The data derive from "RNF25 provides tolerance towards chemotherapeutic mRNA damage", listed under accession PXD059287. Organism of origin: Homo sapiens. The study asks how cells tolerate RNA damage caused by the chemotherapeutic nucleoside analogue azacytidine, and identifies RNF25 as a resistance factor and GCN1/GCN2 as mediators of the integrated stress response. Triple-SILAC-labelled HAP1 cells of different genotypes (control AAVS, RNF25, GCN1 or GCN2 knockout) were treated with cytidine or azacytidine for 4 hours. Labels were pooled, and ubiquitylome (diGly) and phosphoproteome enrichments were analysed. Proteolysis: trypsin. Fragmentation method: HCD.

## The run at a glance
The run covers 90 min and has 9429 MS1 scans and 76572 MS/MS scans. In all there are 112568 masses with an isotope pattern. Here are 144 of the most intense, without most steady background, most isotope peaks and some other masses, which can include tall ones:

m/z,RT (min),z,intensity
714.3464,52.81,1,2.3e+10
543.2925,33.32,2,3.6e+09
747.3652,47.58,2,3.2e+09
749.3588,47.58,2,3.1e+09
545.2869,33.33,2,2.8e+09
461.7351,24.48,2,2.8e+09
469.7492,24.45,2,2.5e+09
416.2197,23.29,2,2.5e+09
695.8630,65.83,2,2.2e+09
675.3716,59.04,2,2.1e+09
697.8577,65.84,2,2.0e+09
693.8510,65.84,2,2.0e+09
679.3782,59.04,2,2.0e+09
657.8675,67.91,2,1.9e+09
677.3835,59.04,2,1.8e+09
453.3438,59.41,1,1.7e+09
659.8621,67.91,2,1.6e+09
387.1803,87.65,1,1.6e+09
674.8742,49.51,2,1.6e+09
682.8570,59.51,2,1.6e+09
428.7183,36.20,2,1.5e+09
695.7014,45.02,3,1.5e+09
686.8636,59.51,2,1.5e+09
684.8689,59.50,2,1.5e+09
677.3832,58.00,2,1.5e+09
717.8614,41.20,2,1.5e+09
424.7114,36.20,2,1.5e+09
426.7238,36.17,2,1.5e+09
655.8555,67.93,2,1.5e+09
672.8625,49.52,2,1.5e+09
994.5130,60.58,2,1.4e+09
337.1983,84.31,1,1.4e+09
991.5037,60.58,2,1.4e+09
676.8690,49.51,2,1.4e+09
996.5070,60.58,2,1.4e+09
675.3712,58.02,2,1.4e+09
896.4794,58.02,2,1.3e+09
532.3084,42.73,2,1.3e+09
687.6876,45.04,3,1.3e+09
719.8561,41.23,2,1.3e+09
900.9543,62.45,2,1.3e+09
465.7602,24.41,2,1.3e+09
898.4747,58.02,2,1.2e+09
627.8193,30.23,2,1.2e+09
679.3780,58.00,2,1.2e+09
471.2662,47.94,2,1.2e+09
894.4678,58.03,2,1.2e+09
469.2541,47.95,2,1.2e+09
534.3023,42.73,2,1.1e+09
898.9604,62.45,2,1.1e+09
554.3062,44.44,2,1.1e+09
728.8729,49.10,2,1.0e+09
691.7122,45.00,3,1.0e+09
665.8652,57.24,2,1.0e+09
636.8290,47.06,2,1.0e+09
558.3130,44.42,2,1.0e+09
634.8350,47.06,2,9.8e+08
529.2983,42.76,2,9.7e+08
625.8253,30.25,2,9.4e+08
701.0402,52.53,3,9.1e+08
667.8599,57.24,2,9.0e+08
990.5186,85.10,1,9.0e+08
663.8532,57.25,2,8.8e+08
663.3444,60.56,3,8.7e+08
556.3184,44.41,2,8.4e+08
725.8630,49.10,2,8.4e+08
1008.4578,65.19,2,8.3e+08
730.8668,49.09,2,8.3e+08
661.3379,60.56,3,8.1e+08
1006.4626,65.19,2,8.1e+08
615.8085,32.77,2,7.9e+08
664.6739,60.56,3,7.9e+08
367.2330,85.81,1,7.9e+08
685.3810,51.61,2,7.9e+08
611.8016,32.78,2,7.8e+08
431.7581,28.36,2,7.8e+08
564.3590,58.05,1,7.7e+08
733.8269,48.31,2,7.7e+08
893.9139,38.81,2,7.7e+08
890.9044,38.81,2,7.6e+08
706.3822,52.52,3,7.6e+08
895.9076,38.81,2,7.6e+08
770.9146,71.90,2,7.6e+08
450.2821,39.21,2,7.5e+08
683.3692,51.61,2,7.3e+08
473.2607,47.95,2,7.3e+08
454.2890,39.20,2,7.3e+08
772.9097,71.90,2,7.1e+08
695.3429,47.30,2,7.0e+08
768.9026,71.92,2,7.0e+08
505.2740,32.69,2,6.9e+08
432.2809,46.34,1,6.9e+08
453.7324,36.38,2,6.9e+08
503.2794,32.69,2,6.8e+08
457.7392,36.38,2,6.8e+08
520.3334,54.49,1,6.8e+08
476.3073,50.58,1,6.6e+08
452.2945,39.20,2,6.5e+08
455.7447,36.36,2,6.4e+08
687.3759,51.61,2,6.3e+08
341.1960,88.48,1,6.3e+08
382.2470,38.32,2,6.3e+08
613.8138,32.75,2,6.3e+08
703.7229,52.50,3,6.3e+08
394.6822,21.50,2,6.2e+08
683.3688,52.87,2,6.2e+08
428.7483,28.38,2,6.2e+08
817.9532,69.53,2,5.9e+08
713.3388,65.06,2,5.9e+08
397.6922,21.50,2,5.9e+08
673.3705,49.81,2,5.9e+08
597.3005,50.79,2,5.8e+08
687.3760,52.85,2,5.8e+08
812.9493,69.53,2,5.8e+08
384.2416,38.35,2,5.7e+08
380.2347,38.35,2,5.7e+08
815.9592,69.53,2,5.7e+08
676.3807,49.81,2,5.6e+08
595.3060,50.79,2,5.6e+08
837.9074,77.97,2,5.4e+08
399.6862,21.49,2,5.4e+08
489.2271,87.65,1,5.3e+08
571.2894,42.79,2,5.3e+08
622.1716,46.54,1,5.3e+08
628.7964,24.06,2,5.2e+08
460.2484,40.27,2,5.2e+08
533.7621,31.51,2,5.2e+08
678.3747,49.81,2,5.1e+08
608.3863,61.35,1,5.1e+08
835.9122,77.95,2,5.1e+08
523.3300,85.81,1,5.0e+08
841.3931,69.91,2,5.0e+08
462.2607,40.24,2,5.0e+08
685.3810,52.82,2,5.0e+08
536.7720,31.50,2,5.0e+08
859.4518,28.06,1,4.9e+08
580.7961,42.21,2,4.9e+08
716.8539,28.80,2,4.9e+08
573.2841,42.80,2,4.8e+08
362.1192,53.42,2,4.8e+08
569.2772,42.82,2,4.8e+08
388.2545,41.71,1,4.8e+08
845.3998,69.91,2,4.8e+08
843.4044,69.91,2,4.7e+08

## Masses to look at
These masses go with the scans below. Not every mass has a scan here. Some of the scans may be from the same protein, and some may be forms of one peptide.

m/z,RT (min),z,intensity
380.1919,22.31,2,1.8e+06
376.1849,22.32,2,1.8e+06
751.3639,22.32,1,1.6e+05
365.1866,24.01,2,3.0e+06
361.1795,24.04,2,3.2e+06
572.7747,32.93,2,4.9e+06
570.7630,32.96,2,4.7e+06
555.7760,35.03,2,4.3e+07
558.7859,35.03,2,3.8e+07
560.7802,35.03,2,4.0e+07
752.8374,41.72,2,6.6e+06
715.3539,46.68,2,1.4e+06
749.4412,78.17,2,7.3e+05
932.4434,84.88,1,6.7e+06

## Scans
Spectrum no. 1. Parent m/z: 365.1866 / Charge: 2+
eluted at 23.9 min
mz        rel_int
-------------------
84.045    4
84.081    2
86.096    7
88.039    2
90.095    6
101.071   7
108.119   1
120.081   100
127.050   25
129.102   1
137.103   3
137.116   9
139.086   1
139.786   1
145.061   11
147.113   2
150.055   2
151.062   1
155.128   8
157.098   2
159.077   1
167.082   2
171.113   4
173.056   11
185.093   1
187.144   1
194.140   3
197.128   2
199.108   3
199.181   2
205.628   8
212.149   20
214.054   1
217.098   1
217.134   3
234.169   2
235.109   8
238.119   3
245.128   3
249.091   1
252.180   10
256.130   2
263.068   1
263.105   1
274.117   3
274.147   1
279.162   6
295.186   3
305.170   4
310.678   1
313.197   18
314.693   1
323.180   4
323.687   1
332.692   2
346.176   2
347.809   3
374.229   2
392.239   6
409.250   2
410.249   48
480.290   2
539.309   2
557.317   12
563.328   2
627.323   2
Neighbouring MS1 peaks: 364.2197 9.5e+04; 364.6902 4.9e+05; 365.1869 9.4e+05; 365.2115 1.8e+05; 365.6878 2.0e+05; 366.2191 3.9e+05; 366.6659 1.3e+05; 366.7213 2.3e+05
Fragment annotation: 155.128 y1+ | 212.149 y2+ | 313.197 y3+ | 410.249 y4+ | 205.628 y4++ | 557.317 y5+ | 279.162 y5++ | 173.056 b2+ | 137.116 y1-H2O+ | 194.140 y2-H2O+ | 295.186 y3-H2O+ | 392.239 y4-H2O+ | 539.309 y5-H2O+ | 145.061 a2+ | 159.077 internal TG | 171.113 internal PT-CO | 199.108 internal PT | 217.134 internal FP-CO | 235.109 internal DF-CO | 238.119 internal PTG-H2O | 245.128 internal FP | 256.130 internal PTG | 263.105 internal DF | 346.176 internal FPT | 88.039 immonium D | 120.081 immonium F
Proposed peptide: GDFPTGK[Label:13C(6)15N(2)]
Reliability: 99%
From: Thyroid hormone receptor-associated protein 3 (THRAP3, Q9Y2W1)

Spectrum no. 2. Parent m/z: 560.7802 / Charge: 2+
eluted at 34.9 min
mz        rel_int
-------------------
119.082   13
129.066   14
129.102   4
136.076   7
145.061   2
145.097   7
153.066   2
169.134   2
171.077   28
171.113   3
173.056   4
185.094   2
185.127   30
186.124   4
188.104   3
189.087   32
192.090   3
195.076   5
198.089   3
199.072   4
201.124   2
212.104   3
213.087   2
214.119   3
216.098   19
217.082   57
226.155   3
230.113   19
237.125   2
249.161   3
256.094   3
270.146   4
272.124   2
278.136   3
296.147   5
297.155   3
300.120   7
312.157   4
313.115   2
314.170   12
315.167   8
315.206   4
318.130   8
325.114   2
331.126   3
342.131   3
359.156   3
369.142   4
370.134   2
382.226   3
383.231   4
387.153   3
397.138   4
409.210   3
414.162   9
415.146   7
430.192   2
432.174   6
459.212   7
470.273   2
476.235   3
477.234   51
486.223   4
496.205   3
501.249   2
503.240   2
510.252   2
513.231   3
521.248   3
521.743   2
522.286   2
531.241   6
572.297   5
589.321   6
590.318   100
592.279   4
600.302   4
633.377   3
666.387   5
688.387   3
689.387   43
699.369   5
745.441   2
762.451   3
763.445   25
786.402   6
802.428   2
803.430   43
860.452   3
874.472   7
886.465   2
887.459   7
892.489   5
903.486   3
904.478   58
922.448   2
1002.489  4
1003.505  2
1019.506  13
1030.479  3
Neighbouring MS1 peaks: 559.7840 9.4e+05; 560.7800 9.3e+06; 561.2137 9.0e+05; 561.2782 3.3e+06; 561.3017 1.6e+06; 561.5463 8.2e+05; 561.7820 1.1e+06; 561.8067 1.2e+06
Fragment annotation: 185.127 y1+ | 314.170 y2+ | 477.234 y3+ | 590.318 y4+ | 689.387 y5+ | 803.430 y6+ | 904.478 y7+ | 1019.506 y8+ | 510.252 y8++ | 217.082 b2+ | 318.130 b3+ | 432.174 b4+ | 531.241 b5+ | 786.402 y6-NH3+ | 886.465 y7-H2O+ | 887.459 y7-NH3+ | 501.249 y8-H2O++ | 199.072 b2-H2O+ | 300.120 b3-H2O+ | 414.162 b4-H2O+ | 415.146 b4-NH3+ | 513.231 b5-H2O+ | 189.087 a2+ | 186.124 internal NV-CO | 188.104 internal TN-CO | 198.089 internal TN-H2O | 214.119 internal NV | 216.098 internal TN | 297.155 internal TNV-H2O | 313.115 internal DTN-H2O | 315.167 internal TNV | 331.126 internal DTN | 430.192 internal DTNV | 136.076 immonium Y
Proposed peptide: TDTNVLYER[Label:13C(6)15N(4)]
Reliability: 99%
From: Adenylate kinase isoenzyme 6 (AK6, Q9Y3D8)

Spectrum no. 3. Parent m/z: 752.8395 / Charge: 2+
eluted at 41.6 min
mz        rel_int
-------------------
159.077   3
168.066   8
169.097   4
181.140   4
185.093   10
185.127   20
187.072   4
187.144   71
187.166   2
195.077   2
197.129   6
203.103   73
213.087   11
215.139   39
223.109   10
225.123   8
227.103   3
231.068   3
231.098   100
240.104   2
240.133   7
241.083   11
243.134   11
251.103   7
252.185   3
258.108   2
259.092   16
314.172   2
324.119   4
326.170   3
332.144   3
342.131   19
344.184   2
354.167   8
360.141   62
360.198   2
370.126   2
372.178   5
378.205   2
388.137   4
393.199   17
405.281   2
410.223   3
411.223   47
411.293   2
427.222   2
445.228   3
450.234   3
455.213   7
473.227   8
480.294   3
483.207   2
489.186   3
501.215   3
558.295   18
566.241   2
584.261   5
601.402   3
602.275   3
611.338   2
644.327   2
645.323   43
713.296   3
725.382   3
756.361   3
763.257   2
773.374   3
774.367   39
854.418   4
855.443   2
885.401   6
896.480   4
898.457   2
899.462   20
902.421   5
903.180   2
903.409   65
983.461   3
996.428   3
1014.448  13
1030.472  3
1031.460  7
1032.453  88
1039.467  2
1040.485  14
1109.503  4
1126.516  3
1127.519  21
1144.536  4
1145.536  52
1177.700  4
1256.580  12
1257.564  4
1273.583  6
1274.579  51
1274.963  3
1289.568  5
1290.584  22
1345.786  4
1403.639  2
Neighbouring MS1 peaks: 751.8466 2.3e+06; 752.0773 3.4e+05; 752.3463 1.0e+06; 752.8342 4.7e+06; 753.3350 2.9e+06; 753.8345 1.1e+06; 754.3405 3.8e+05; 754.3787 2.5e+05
Fragment annotation: 185.127 y1+ | 314.172 y2+ | 411.223 y3+ | 558.295 y4+ | 645.323 y5+ | 774.367 y6+ | 903.409 y7+ | 1032.453 y8+ | 1145.536 y9+ | 1274.579 y10+ | 231.098 b2+ | 360.141 b3+ | 473.227 b4+ | 756.361 y6-H2O+ | 885.401 y7-H2O+ | 1014.448 y8-H2O+ | 1127.519 y9-H2O+ | 1256.580 y10-H2O+ | 1257.564 y10-NH3+ | 213.087 b2-H2O+ | 342.131 b3-H2O+ | 455.213 b4-H2O+ | 584.261 b5-H2O+ | 713.296 b6-H2O+ | 203.103 a2+ | 332.144 a3+ | 445.228 a4+ | 215.139 internal EL-CO | 225.123 internal EL-H2O | 227.103 internal PE | 241.083 internal EE-H2O | 243.134 internal EL | 259.092 internal EE | 354.167 internal EEL-H2O | 370.126 internal EEE-H2O | 372.178 internal EEL | 388.137 internal EEE
Proposed peptide: TEELEEESFPER[Label:13C(6)15N(4)]
Reliability: 99%
From: Thyroid hormone receptor-associated protein 3 (THRAP3, Q9Y2W1)

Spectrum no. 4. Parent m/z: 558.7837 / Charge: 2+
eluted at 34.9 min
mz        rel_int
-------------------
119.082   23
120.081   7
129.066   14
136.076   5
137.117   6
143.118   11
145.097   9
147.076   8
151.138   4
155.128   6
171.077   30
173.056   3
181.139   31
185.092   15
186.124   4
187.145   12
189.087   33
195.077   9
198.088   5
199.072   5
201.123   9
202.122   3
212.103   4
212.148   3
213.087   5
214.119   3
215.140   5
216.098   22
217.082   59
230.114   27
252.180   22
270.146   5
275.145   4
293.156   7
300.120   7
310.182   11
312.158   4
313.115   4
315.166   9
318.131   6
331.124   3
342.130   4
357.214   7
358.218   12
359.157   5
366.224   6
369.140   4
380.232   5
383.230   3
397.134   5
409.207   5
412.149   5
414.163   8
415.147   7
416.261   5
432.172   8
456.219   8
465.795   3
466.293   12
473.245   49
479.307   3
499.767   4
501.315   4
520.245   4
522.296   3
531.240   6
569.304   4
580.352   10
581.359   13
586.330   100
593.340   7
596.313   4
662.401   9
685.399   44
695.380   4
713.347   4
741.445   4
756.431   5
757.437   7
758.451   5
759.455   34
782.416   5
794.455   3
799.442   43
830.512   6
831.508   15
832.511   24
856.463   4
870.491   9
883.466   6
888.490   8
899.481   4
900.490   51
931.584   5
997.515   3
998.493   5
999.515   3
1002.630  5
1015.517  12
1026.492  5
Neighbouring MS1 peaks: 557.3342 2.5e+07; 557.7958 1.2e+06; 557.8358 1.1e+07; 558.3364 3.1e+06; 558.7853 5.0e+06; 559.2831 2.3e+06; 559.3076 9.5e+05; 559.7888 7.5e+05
Compared with scan 2, this peptide measures about 3.99 Da lighter. Recurring here: scan 2's b2+, b3+, b4+ and b5+. Shifted by that mass: that scan's y1+ to 181.139, y2+ to 310.182, y3+ to 473.245, y4+ to 586.330, y5+ to 685.399.
Fragment annotation: 181.139 y1+ | 310.182 y2+ | 473.245 y3+ | 586.330 y4+ | 685.399 y5+ | 799.442 y6+ | 900.490 y7+ | 1015.517 y8+ | 217.082 b2+ | 318.131 b3+ | 432.172 b4+ | 531.240 b5+ | 293.156 y2-NH3+ | 456.219 y3-NH3+ | 569.304 y4-NH3+ | 782.416 y6-NH3+ | 883.466 y7-NH3+ | 997.515 y8-H2O+ | 998.493 y8-NH3+ | 199.072 b2-H2O+ | 300.120 b3-H2O+ | 414.163 b4-H2O+ | 415.147 b4-NH3+ | 189.087 a2+ | 186.124 internal NV-CO | 198.088 internal TN-H2O | 214.119 internal NV | 216.098 internal TN | 313.115 internal DTN-H2O | 315.166 internal TNV | 331.124 internal DTN | 136.076 immonium Y
Proposed peptide: TDTNVLYER[Label:13C(6)]
Reliability: 99%
From: Adenylate kinase isoenzyme 6 (AK6, Q9Y3D8)

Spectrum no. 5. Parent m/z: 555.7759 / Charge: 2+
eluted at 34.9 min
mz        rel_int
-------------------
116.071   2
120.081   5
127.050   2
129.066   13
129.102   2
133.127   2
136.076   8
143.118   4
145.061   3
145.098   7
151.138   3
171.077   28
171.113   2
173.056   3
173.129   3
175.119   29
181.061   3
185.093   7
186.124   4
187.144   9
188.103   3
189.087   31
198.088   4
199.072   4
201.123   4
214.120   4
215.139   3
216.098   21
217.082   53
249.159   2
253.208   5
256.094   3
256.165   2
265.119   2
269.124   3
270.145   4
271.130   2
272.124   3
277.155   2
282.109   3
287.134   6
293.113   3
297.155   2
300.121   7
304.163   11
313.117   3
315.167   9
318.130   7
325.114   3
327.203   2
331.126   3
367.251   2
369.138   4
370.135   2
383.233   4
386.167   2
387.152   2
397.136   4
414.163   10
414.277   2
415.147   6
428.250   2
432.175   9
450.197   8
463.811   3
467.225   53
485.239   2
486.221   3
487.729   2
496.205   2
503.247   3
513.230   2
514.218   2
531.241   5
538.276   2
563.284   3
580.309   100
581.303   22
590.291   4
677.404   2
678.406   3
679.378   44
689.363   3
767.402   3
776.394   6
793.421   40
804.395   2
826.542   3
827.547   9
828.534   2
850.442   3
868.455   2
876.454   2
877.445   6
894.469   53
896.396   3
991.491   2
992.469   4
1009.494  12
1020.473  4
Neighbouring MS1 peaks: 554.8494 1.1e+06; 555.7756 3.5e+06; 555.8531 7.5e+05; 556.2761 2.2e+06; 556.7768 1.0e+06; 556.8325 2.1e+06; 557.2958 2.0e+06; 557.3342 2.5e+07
Compared with scan 4, this peptide measures about 6.02 Da lighter. Shared peaks include that scan's b2+, b3+, b4+ and b5+. Moved by the same mass: scan 4's y1+ to 175.119, y2+ to 304.163, y3+ to 467.225, y4+ to 580.309, y5+ to 679.378.
Fragment annotation: 175.119 y1+ | 304.163 y2+ | 467.225 y3+ | 580.309 y4+ | 679.378 y5+ | 793.421 y6+ | 894.469 y7+ | 1009.494 y8+ | 217.082 b2+ | 318.130 b3+ | 432.175 b4+ | 531.241 b5+ | 287.134 y2-NH3+ | 450.197 y3-NH3+ | 563.284 y4-NH3+ | 776.394 y6-NH3+ | 876.454 y7-H2O+ | 877.445 y7-NH3+ | 991.491 y8-H2O+ | 992.469 y8-NH3+ | 199.072 b2-H2O+ | 300.121 b3-H2O+ | 414.163 b4-H2O+ | 415.147 b4-NH3+ | 513.230 b5-H2O+ | 514.218 b5-NH3+ | 189.087 a2+ | 503.247 a5+ | 186.124 internal NV-CO | 188.103 internal TN-CO | 198.088 internal TN-H2O | 214.120 internal NV | 216.098 internal TN | 249.159 internal LY-CO | 265.119 internal YE-CO | 277.155 internal LY | 293.113 internal YE | 297.155 internal TNV-H2O | 313.117 internal DTN-H2O | 315.167 internal TNV | 327.203 internal NVL | 331.126 internal DTN | 428.250 internal TNVL | 136.076 immonium Y
Proposed peptide: TDTNVLYER
Reliability: 99%
From: Adenylate kinase isoenzyme 6 (AK6, Q9Y3D8)

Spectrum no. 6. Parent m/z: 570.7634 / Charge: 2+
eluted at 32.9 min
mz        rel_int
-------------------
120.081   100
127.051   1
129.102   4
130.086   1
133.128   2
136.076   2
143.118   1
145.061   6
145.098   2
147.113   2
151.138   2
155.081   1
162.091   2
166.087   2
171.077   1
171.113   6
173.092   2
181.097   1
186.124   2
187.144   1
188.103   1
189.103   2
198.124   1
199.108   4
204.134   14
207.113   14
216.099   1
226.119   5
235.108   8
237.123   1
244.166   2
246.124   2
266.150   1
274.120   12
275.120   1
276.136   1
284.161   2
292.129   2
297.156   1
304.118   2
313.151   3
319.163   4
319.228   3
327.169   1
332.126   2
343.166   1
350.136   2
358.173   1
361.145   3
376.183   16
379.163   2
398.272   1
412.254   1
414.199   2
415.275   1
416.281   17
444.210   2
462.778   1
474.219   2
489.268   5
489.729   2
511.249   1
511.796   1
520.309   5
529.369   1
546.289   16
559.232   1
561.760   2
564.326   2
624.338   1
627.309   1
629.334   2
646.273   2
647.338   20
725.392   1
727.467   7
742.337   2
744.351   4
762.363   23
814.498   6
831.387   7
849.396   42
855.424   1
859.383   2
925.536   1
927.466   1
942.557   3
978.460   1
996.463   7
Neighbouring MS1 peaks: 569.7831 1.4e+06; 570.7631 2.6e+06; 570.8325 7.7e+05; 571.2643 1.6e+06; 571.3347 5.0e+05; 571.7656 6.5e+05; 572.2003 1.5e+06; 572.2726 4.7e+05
Fragment annotation: 147.113 y1+ | 204.134 y2+ | 319.163 y3+ | 376.183 y4+ | 489.268 y5+ | 546.289 y6+ | 647.338 y7+ | 762.363 y8+ | 849.396 y9+ | 996.463 y10+ | 145.061 b2+ | 292.129 b3+ | 379.163 b4+ | 129.102 y1-H2O+ | 130.086 y1-NH3+ | 186.124 y2-H2O+ | 358.173 y4-H2O+ | 744.351 y8-H2O+ | 831.387 y9-H2O+ | 978.460 y10-H2O+ | 489.729 y10-H2O++ | 127.051 b2-H2O+ | 274.120 b3-H2O+ | 561.760 precursor-H2O++ | 143.118 internal GL-CO | 171.113 internal GL | 207.113 internal SF-CO | 235.108 internal SF | 332.126 internal FSD-H2O | 350.136 internal FSD | 120.081 immonium F
Proposed peptide: GSFSDTGLGDGK
Reliability: 99%
From: Thyroid hormone receptor-associated protein 3 (THRAP3, Q9Y2W1)

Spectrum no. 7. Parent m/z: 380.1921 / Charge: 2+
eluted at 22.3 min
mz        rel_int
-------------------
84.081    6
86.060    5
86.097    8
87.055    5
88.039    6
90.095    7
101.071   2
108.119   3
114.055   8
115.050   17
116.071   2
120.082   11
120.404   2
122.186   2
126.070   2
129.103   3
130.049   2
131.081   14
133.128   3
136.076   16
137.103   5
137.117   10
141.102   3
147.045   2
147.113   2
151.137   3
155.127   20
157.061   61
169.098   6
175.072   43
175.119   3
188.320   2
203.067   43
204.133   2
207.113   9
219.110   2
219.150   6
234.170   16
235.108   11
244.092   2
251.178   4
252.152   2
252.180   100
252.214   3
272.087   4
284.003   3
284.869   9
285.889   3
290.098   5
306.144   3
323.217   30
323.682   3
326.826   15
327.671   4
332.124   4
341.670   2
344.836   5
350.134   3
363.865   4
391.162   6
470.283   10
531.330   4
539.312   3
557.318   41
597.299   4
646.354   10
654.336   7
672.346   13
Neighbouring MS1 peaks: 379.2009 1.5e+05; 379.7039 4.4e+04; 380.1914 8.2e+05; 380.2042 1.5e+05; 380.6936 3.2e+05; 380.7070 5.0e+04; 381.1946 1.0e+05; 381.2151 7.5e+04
Fragment annotation: 155.127 y1+ | 252.180 y2+ | 323.217 y3+ | 470.283 y4+ | 557.318 y5+ | 672.346 y6+ | 203.067 b2+ | 290.098 b3+ | 137.117 y1-H2O+ | 234.170 y2-H2O+ | 539.312 y5-H2O+ | 654.336 y6-H2O+ | 327.671 y6-H2O++ | 272.087 b3-H2O+ | 175.072 a2+ | 141.102 internal AP-CO | 169.098 internal AP | 207.113 internal SF-CO | 235.108 internal SF | 306.144 internal SFA | 332.124 internal DSF-H2O | 350.134 internal DSF | 88.039 immonium D | 120.082 immonium F
Proposed peptide: SDSFAPK[Label:13C(6)15N(2)]
Reliability: 99%
From: Thyroid hormone receptor-associated protein 3 (THRAP3, Q9Y2W1)

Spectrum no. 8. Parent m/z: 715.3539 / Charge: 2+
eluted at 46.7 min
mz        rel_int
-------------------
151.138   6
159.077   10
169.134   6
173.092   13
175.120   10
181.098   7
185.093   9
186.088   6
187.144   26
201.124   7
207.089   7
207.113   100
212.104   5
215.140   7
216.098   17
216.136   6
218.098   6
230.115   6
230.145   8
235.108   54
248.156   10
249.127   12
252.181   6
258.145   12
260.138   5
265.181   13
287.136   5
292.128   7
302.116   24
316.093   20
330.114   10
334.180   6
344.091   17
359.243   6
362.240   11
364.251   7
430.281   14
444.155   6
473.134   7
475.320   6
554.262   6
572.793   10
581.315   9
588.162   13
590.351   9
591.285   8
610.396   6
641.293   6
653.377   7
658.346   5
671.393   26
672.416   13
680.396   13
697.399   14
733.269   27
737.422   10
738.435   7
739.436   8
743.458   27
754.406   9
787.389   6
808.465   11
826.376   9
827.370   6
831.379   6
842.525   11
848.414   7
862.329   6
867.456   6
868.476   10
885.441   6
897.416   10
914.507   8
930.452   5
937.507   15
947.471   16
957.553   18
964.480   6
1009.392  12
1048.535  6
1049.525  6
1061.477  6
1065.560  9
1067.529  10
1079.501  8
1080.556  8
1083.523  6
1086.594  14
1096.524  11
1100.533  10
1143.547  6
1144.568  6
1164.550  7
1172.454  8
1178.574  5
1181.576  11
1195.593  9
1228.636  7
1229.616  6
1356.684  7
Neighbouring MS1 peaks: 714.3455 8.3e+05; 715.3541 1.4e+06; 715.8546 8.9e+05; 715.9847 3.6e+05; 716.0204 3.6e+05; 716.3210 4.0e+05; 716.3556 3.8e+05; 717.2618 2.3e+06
Fragment annotation: 249.127 y2+ | 1096.524 y10+ | 1195.593 y11+ | 235.108 b2+ | 334.180 b3+ | 680.396 b6+ | 737.422 b7+ | 1067.529 b10+ | 1181.576 b11+ | 591.285 b11++ | 964.480 y9-NH3+ | 1079.501 y10-NH3+ | 1178.574 y11-NH3+ | 1049.525 b10-H2O+ | 1164.550 b11-NH3+ | 207.113 a2+
Proposed peptide: SFVDK[Label:2H(4)]VGESNNMV
Reliability: 99%
From: Vesicle transport protein GOT1B (GOLT1B, Q9Y3E0)

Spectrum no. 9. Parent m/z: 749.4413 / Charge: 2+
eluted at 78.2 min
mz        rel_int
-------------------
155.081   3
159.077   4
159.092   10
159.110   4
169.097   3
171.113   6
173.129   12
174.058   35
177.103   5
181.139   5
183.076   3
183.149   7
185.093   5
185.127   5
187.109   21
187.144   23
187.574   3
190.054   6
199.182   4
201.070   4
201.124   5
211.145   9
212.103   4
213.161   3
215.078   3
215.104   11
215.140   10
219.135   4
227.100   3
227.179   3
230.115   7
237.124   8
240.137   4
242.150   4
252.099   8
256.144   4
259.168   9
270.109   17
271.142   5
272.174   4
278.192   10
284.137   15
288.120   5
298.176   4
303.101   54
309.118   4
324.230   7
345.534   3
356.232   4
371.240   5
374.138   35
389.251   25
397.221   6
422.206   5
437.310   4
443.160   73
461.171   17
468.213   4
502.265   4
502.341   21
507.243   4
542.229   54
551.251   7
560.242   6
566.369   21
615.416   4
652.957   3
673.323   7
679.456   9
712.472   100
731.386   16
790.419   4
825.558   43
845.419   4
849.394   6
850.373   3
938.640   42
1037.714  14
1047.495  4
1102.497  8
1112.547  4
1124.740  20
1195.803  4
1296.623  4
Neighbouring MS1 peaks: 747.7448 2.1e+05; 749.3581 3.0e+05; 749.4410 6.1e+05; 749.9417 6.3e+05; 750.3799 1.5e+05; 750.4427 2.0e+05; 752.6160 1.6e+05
Fragment annotation: 389.251 y2+ | 502.341 y3+ | 615.416 y4+ | 712.472 y5+ | 825.558 y6+ | 938.640 y7+ | 1037.714 y8+ | 1124.740 y9+ | 174.058 b1+ | 303.101 b2+ | 374.138 b3+ | 461.171 b4+ | 560.242 b5+ | 673.323 b6+ | 371.240 y2-H2O+ | 443.160 b4-H2O+ | 542.229 b5-H2O+ | 159.077 internal AS | 169.097 internal SV-H2O | 183.149 internal LP-CO | 187.109 internal SV | 211.145 internal LP | 213.161 internal VI | 270.109 internal EAS-H2O | 288.120 internal EAS | 324.230 internal ILP | 356.232 internal LK[GG] | 437.310 internal ILPI | 566.369 internal PILK[GG]
Proposed peptide: [Acetyl]-MEASVILPILK[GG]K
Reliability: 90%
Next best: [Acetyl]-MEASVILPILKK[GG] - 10%
Same sequence; the site is what is uncertain.
From: SEC14 domain and spectrin repeat-containing protein 1 (SESTD1, Q86VW0)

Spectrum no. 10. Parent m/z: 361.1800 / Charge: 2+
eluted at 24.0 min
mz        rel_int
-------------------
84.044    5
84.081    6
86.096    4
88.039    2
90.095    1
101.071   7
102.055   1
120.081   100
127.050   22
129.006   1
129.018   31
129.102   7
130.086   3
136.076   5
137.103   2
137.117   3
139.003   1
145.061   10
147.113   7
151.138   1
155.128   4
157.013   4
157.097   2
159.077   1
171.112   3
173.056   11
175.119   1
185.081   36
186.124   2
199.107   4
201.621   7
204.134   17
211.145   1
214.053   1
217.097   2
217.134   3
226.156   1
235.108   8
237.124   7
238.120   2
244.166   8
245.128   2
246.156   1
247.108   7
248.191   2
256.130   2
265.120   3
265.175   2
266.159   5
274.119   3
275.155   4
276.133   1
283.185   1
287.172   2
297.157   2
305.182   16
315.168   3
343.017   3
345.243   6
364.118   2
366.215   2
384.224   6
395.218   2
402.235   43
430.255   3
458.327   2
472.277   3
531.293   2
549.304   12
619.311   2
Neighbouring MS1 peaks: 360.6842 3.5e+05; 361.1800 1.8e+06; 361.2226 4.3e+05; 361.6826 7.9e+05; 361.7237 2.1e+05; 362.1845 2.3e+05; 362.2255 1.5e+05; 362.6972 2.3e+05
Against scan 1, this peptide measures about 8.01 Da lighter. Shared peaks include scan 1's b2+. Moved by the same mass, divided by the ion's charge: that scan's y1+ to 147.113, y2+ to 204.134, y3+ to 305.182, y4+ to 402.235, y4++ to 201.621.
Fragment annotation: 147.113 y1+ | 204.134 y2+ | 305.182 y3+ | 402.235 y4+ | 201.621 y4++ | 549.304 y5+ | 275.155 y5++ | 173.056 b2+ | 129.102 y1-H2O+ | 130.086 y1-NH3+ | 186.124 y2-H2O+ | 287.172 y3-H2O+ | 384.224 y4-H2O+ | 531.293 y5-H2O+ | 145.061 a2+ | 159.077 internal TG | 171.112 internal PT-CO | 199.107 internal PT | 217.134 internal FP-CO | 238.120 internal PTG-H2O | 245.128 internal FP | 256.130 internal PTG | 84.081 immonium K-NH3 | 88.039 immonium D | 120.081 immonium F
Proposed peptide: GDFPTGK
Reliability: 98%
From: Thyroid hormone receptor-associated protein 3 (THRAP3, Q9Y2W1)

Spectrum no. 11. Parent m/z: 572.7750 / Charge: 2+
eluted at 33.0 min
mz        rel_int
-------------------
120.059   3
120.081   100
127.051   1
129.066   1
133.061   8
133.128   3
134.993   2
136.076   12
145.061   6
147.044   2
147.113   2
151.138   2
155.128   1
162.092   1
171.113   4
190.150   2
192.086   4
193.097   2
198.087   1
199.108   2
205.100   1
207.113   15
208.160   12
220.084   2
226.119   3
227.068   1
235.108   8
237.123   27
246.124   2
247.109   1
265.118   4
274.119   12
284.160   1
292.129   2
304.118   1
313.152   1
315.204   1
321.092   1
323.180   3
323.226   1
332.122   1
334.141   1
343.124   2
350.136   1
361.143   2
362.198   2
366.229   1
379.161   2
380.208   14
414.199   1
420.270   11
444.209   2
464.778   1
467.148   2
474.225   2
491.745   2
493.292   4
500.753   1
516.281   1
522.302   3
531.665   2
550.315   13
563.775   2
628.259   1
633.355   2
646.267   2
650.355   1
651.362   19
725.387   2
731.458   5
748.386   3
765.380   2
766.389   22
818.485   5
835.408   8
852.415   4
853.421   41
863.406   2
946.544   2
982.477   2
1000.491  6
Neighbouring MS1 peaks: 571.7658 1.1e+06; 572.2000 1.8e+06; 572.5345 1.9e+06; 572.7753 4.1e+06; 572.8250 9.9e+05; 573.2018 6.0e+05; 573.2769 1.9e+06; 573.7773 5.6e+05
Against scan 6, this peptide measures about 4.02 Da heavier. The peaks in common include scan 6's b2+, b3+ and b4+. Shifted by that mass: scan 6's y1+ to 151.138, y2+ to 208.160, y4+ to 380.208, y5+ to 493.292, y6+ to 550.315.
Fragment annotation: 151.138 y1+ | 208.160 y2+ | 380.208 y4+ | 493.292 y5+ | 550.315 y6+ | 651.362 y7+ | 766.389 y8+ | 853.421 y9+ | 1000.491 y10+ | 500.753 y10++ | 145.061 b2+ | 292.129 b3+ | 379.161 b4+ | 133.128 y1-H2O+ | 190.150 y2-H2O+ | 362.198 y4-H2O+ | 633.355 y7-H2O+ | 835.408 y9-H2O+ | 982.477 y10-H2O+ | 491.745 y10-H2O++ | 127.051 b2-H2O+ | 274.119 b3-H2O+ | 563.775 precursor-H2O++ | 171.113 internal GL | 207.113 internal SF-CO | 235.108 internal SF | 332.122 internal FSD-H2O | 350.136 internal FSD | 120.081 immonium F
Proposed peptide: GSFSDTGLGDGK[Label:2H(4)]
Reliability: 99%
From: Thyroid hormone receptor-associated protein 3 (THRAP3, Q9Y2W1)

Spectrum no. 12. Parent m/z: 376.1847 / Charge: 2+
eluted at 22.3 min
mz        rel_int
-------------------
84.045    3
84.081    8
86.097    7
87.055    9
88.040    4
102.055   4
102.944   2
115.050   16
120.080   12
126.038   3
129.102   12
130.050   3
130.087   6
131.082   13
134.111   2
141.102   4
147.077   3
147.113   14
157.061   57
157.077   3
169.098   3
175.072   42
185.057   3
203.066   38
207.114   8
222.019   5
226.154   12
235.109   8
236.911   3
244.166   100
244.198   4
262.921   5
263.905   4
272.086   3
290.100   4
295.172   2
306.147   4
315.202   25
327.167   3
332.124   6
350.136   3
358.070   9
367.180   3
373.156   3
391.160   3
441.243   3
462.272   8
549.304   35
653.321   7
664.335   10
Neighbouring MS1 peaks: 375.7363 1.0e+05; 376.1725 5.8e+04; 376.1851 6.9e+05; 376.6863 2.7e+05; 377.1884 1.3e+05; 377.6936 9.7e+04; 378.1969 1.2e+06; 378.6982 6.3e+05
Compared with scan 7, the neutral mass is about 8.01 Da lighter. Recurring here: that scan's b2+ and b3+. Shifted by that mass: scan 7's y1+ to 147.113, y2+ to 244.166, y3+ to 315.202, y4+ to 462.272, y5+ to 549.304.
Fragment annotation: 147.113 y1+ | 244.166 y2+ | 315.202 y3+ | 462.272 y4+ | 549.304 y5+ | 664.335 y6+ | 203.066 b2+ | 290.100 b3+ | 129.102 y1-H2O+ | 130.087 y1-NH3+ | 226.154 y2-H2O+ | 185.057 b2-H2O+ | 272.086 b3-H2O+ | 175.072 a2+ | 367.180 precursor-H2O++ | 141.102 internal AP-CO | 169.098 internal AP | 207.114 internal SF-CO | 235.109 internal SF | 306.147 internal SFA | 332.124 internal DSF-H2O | 350.136 internal DSF | 84.081 immonium K-NH3 | 88.040 immonium D | 120.080 immonium F
Proposed peptide: SDSFAPK
Reliability: 99%
From: Thyroid hormone receptor-associated protein 3 (THRAP3, Q9Y2W1)

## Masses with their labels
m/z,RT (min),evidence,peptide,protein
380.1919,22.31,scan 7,SDSFAPK[Label:13C(6)15N(2)],THRAP3
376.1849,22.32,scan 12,SDSFAPK,THRAP3
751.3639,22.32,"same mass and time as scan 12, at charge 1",SDSFAPK,THRAP3
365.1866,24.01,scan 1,GDFPTGK[Label:13C(6)15N(2)],THRAP3
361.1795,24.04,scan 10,GDFPTGK,THRAP3
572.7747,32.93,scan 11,GSFSDTGLGDGK[Label:2H(4)],THRAP3
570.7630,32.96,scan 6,GSFSDTGLGDGK,THRAP3
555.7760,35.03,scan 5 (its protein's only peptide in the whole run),TDTNVLYER,AK6 (rests on one peptide)
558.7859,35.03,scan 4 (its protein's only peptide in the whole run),TDTNVLYER[Label:13C(6)],AK6 (rests on one peptide)
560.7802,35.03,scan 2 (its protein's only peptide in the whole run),TDTNVLYER[Label:13C(6)15N(4)],AK6 (rests on one peptide)
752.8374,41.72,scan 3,TEELEEESFPER[Label:13C(6)15N(4)],THRAP3
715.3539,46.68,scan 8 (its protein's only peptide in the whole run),SFVDK[Label:2H(4)]VGESNNMV,GOLT1B (rests on one peptide)
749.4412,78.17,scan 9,[Acetyl]-MEASVILPILK[GG]K (site uncertain),SESTD1
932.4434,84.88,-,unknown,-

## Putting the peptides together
- Scans 1, 3, 6, 7, 10, 11 and 12: 4 peptides of Thyroid hormone receptor-associated protein 3 (THRAP3, Q9Y2W1). These scans cover residues 376-387, 390-396, 487-498 and 552-558 of its 955 residues.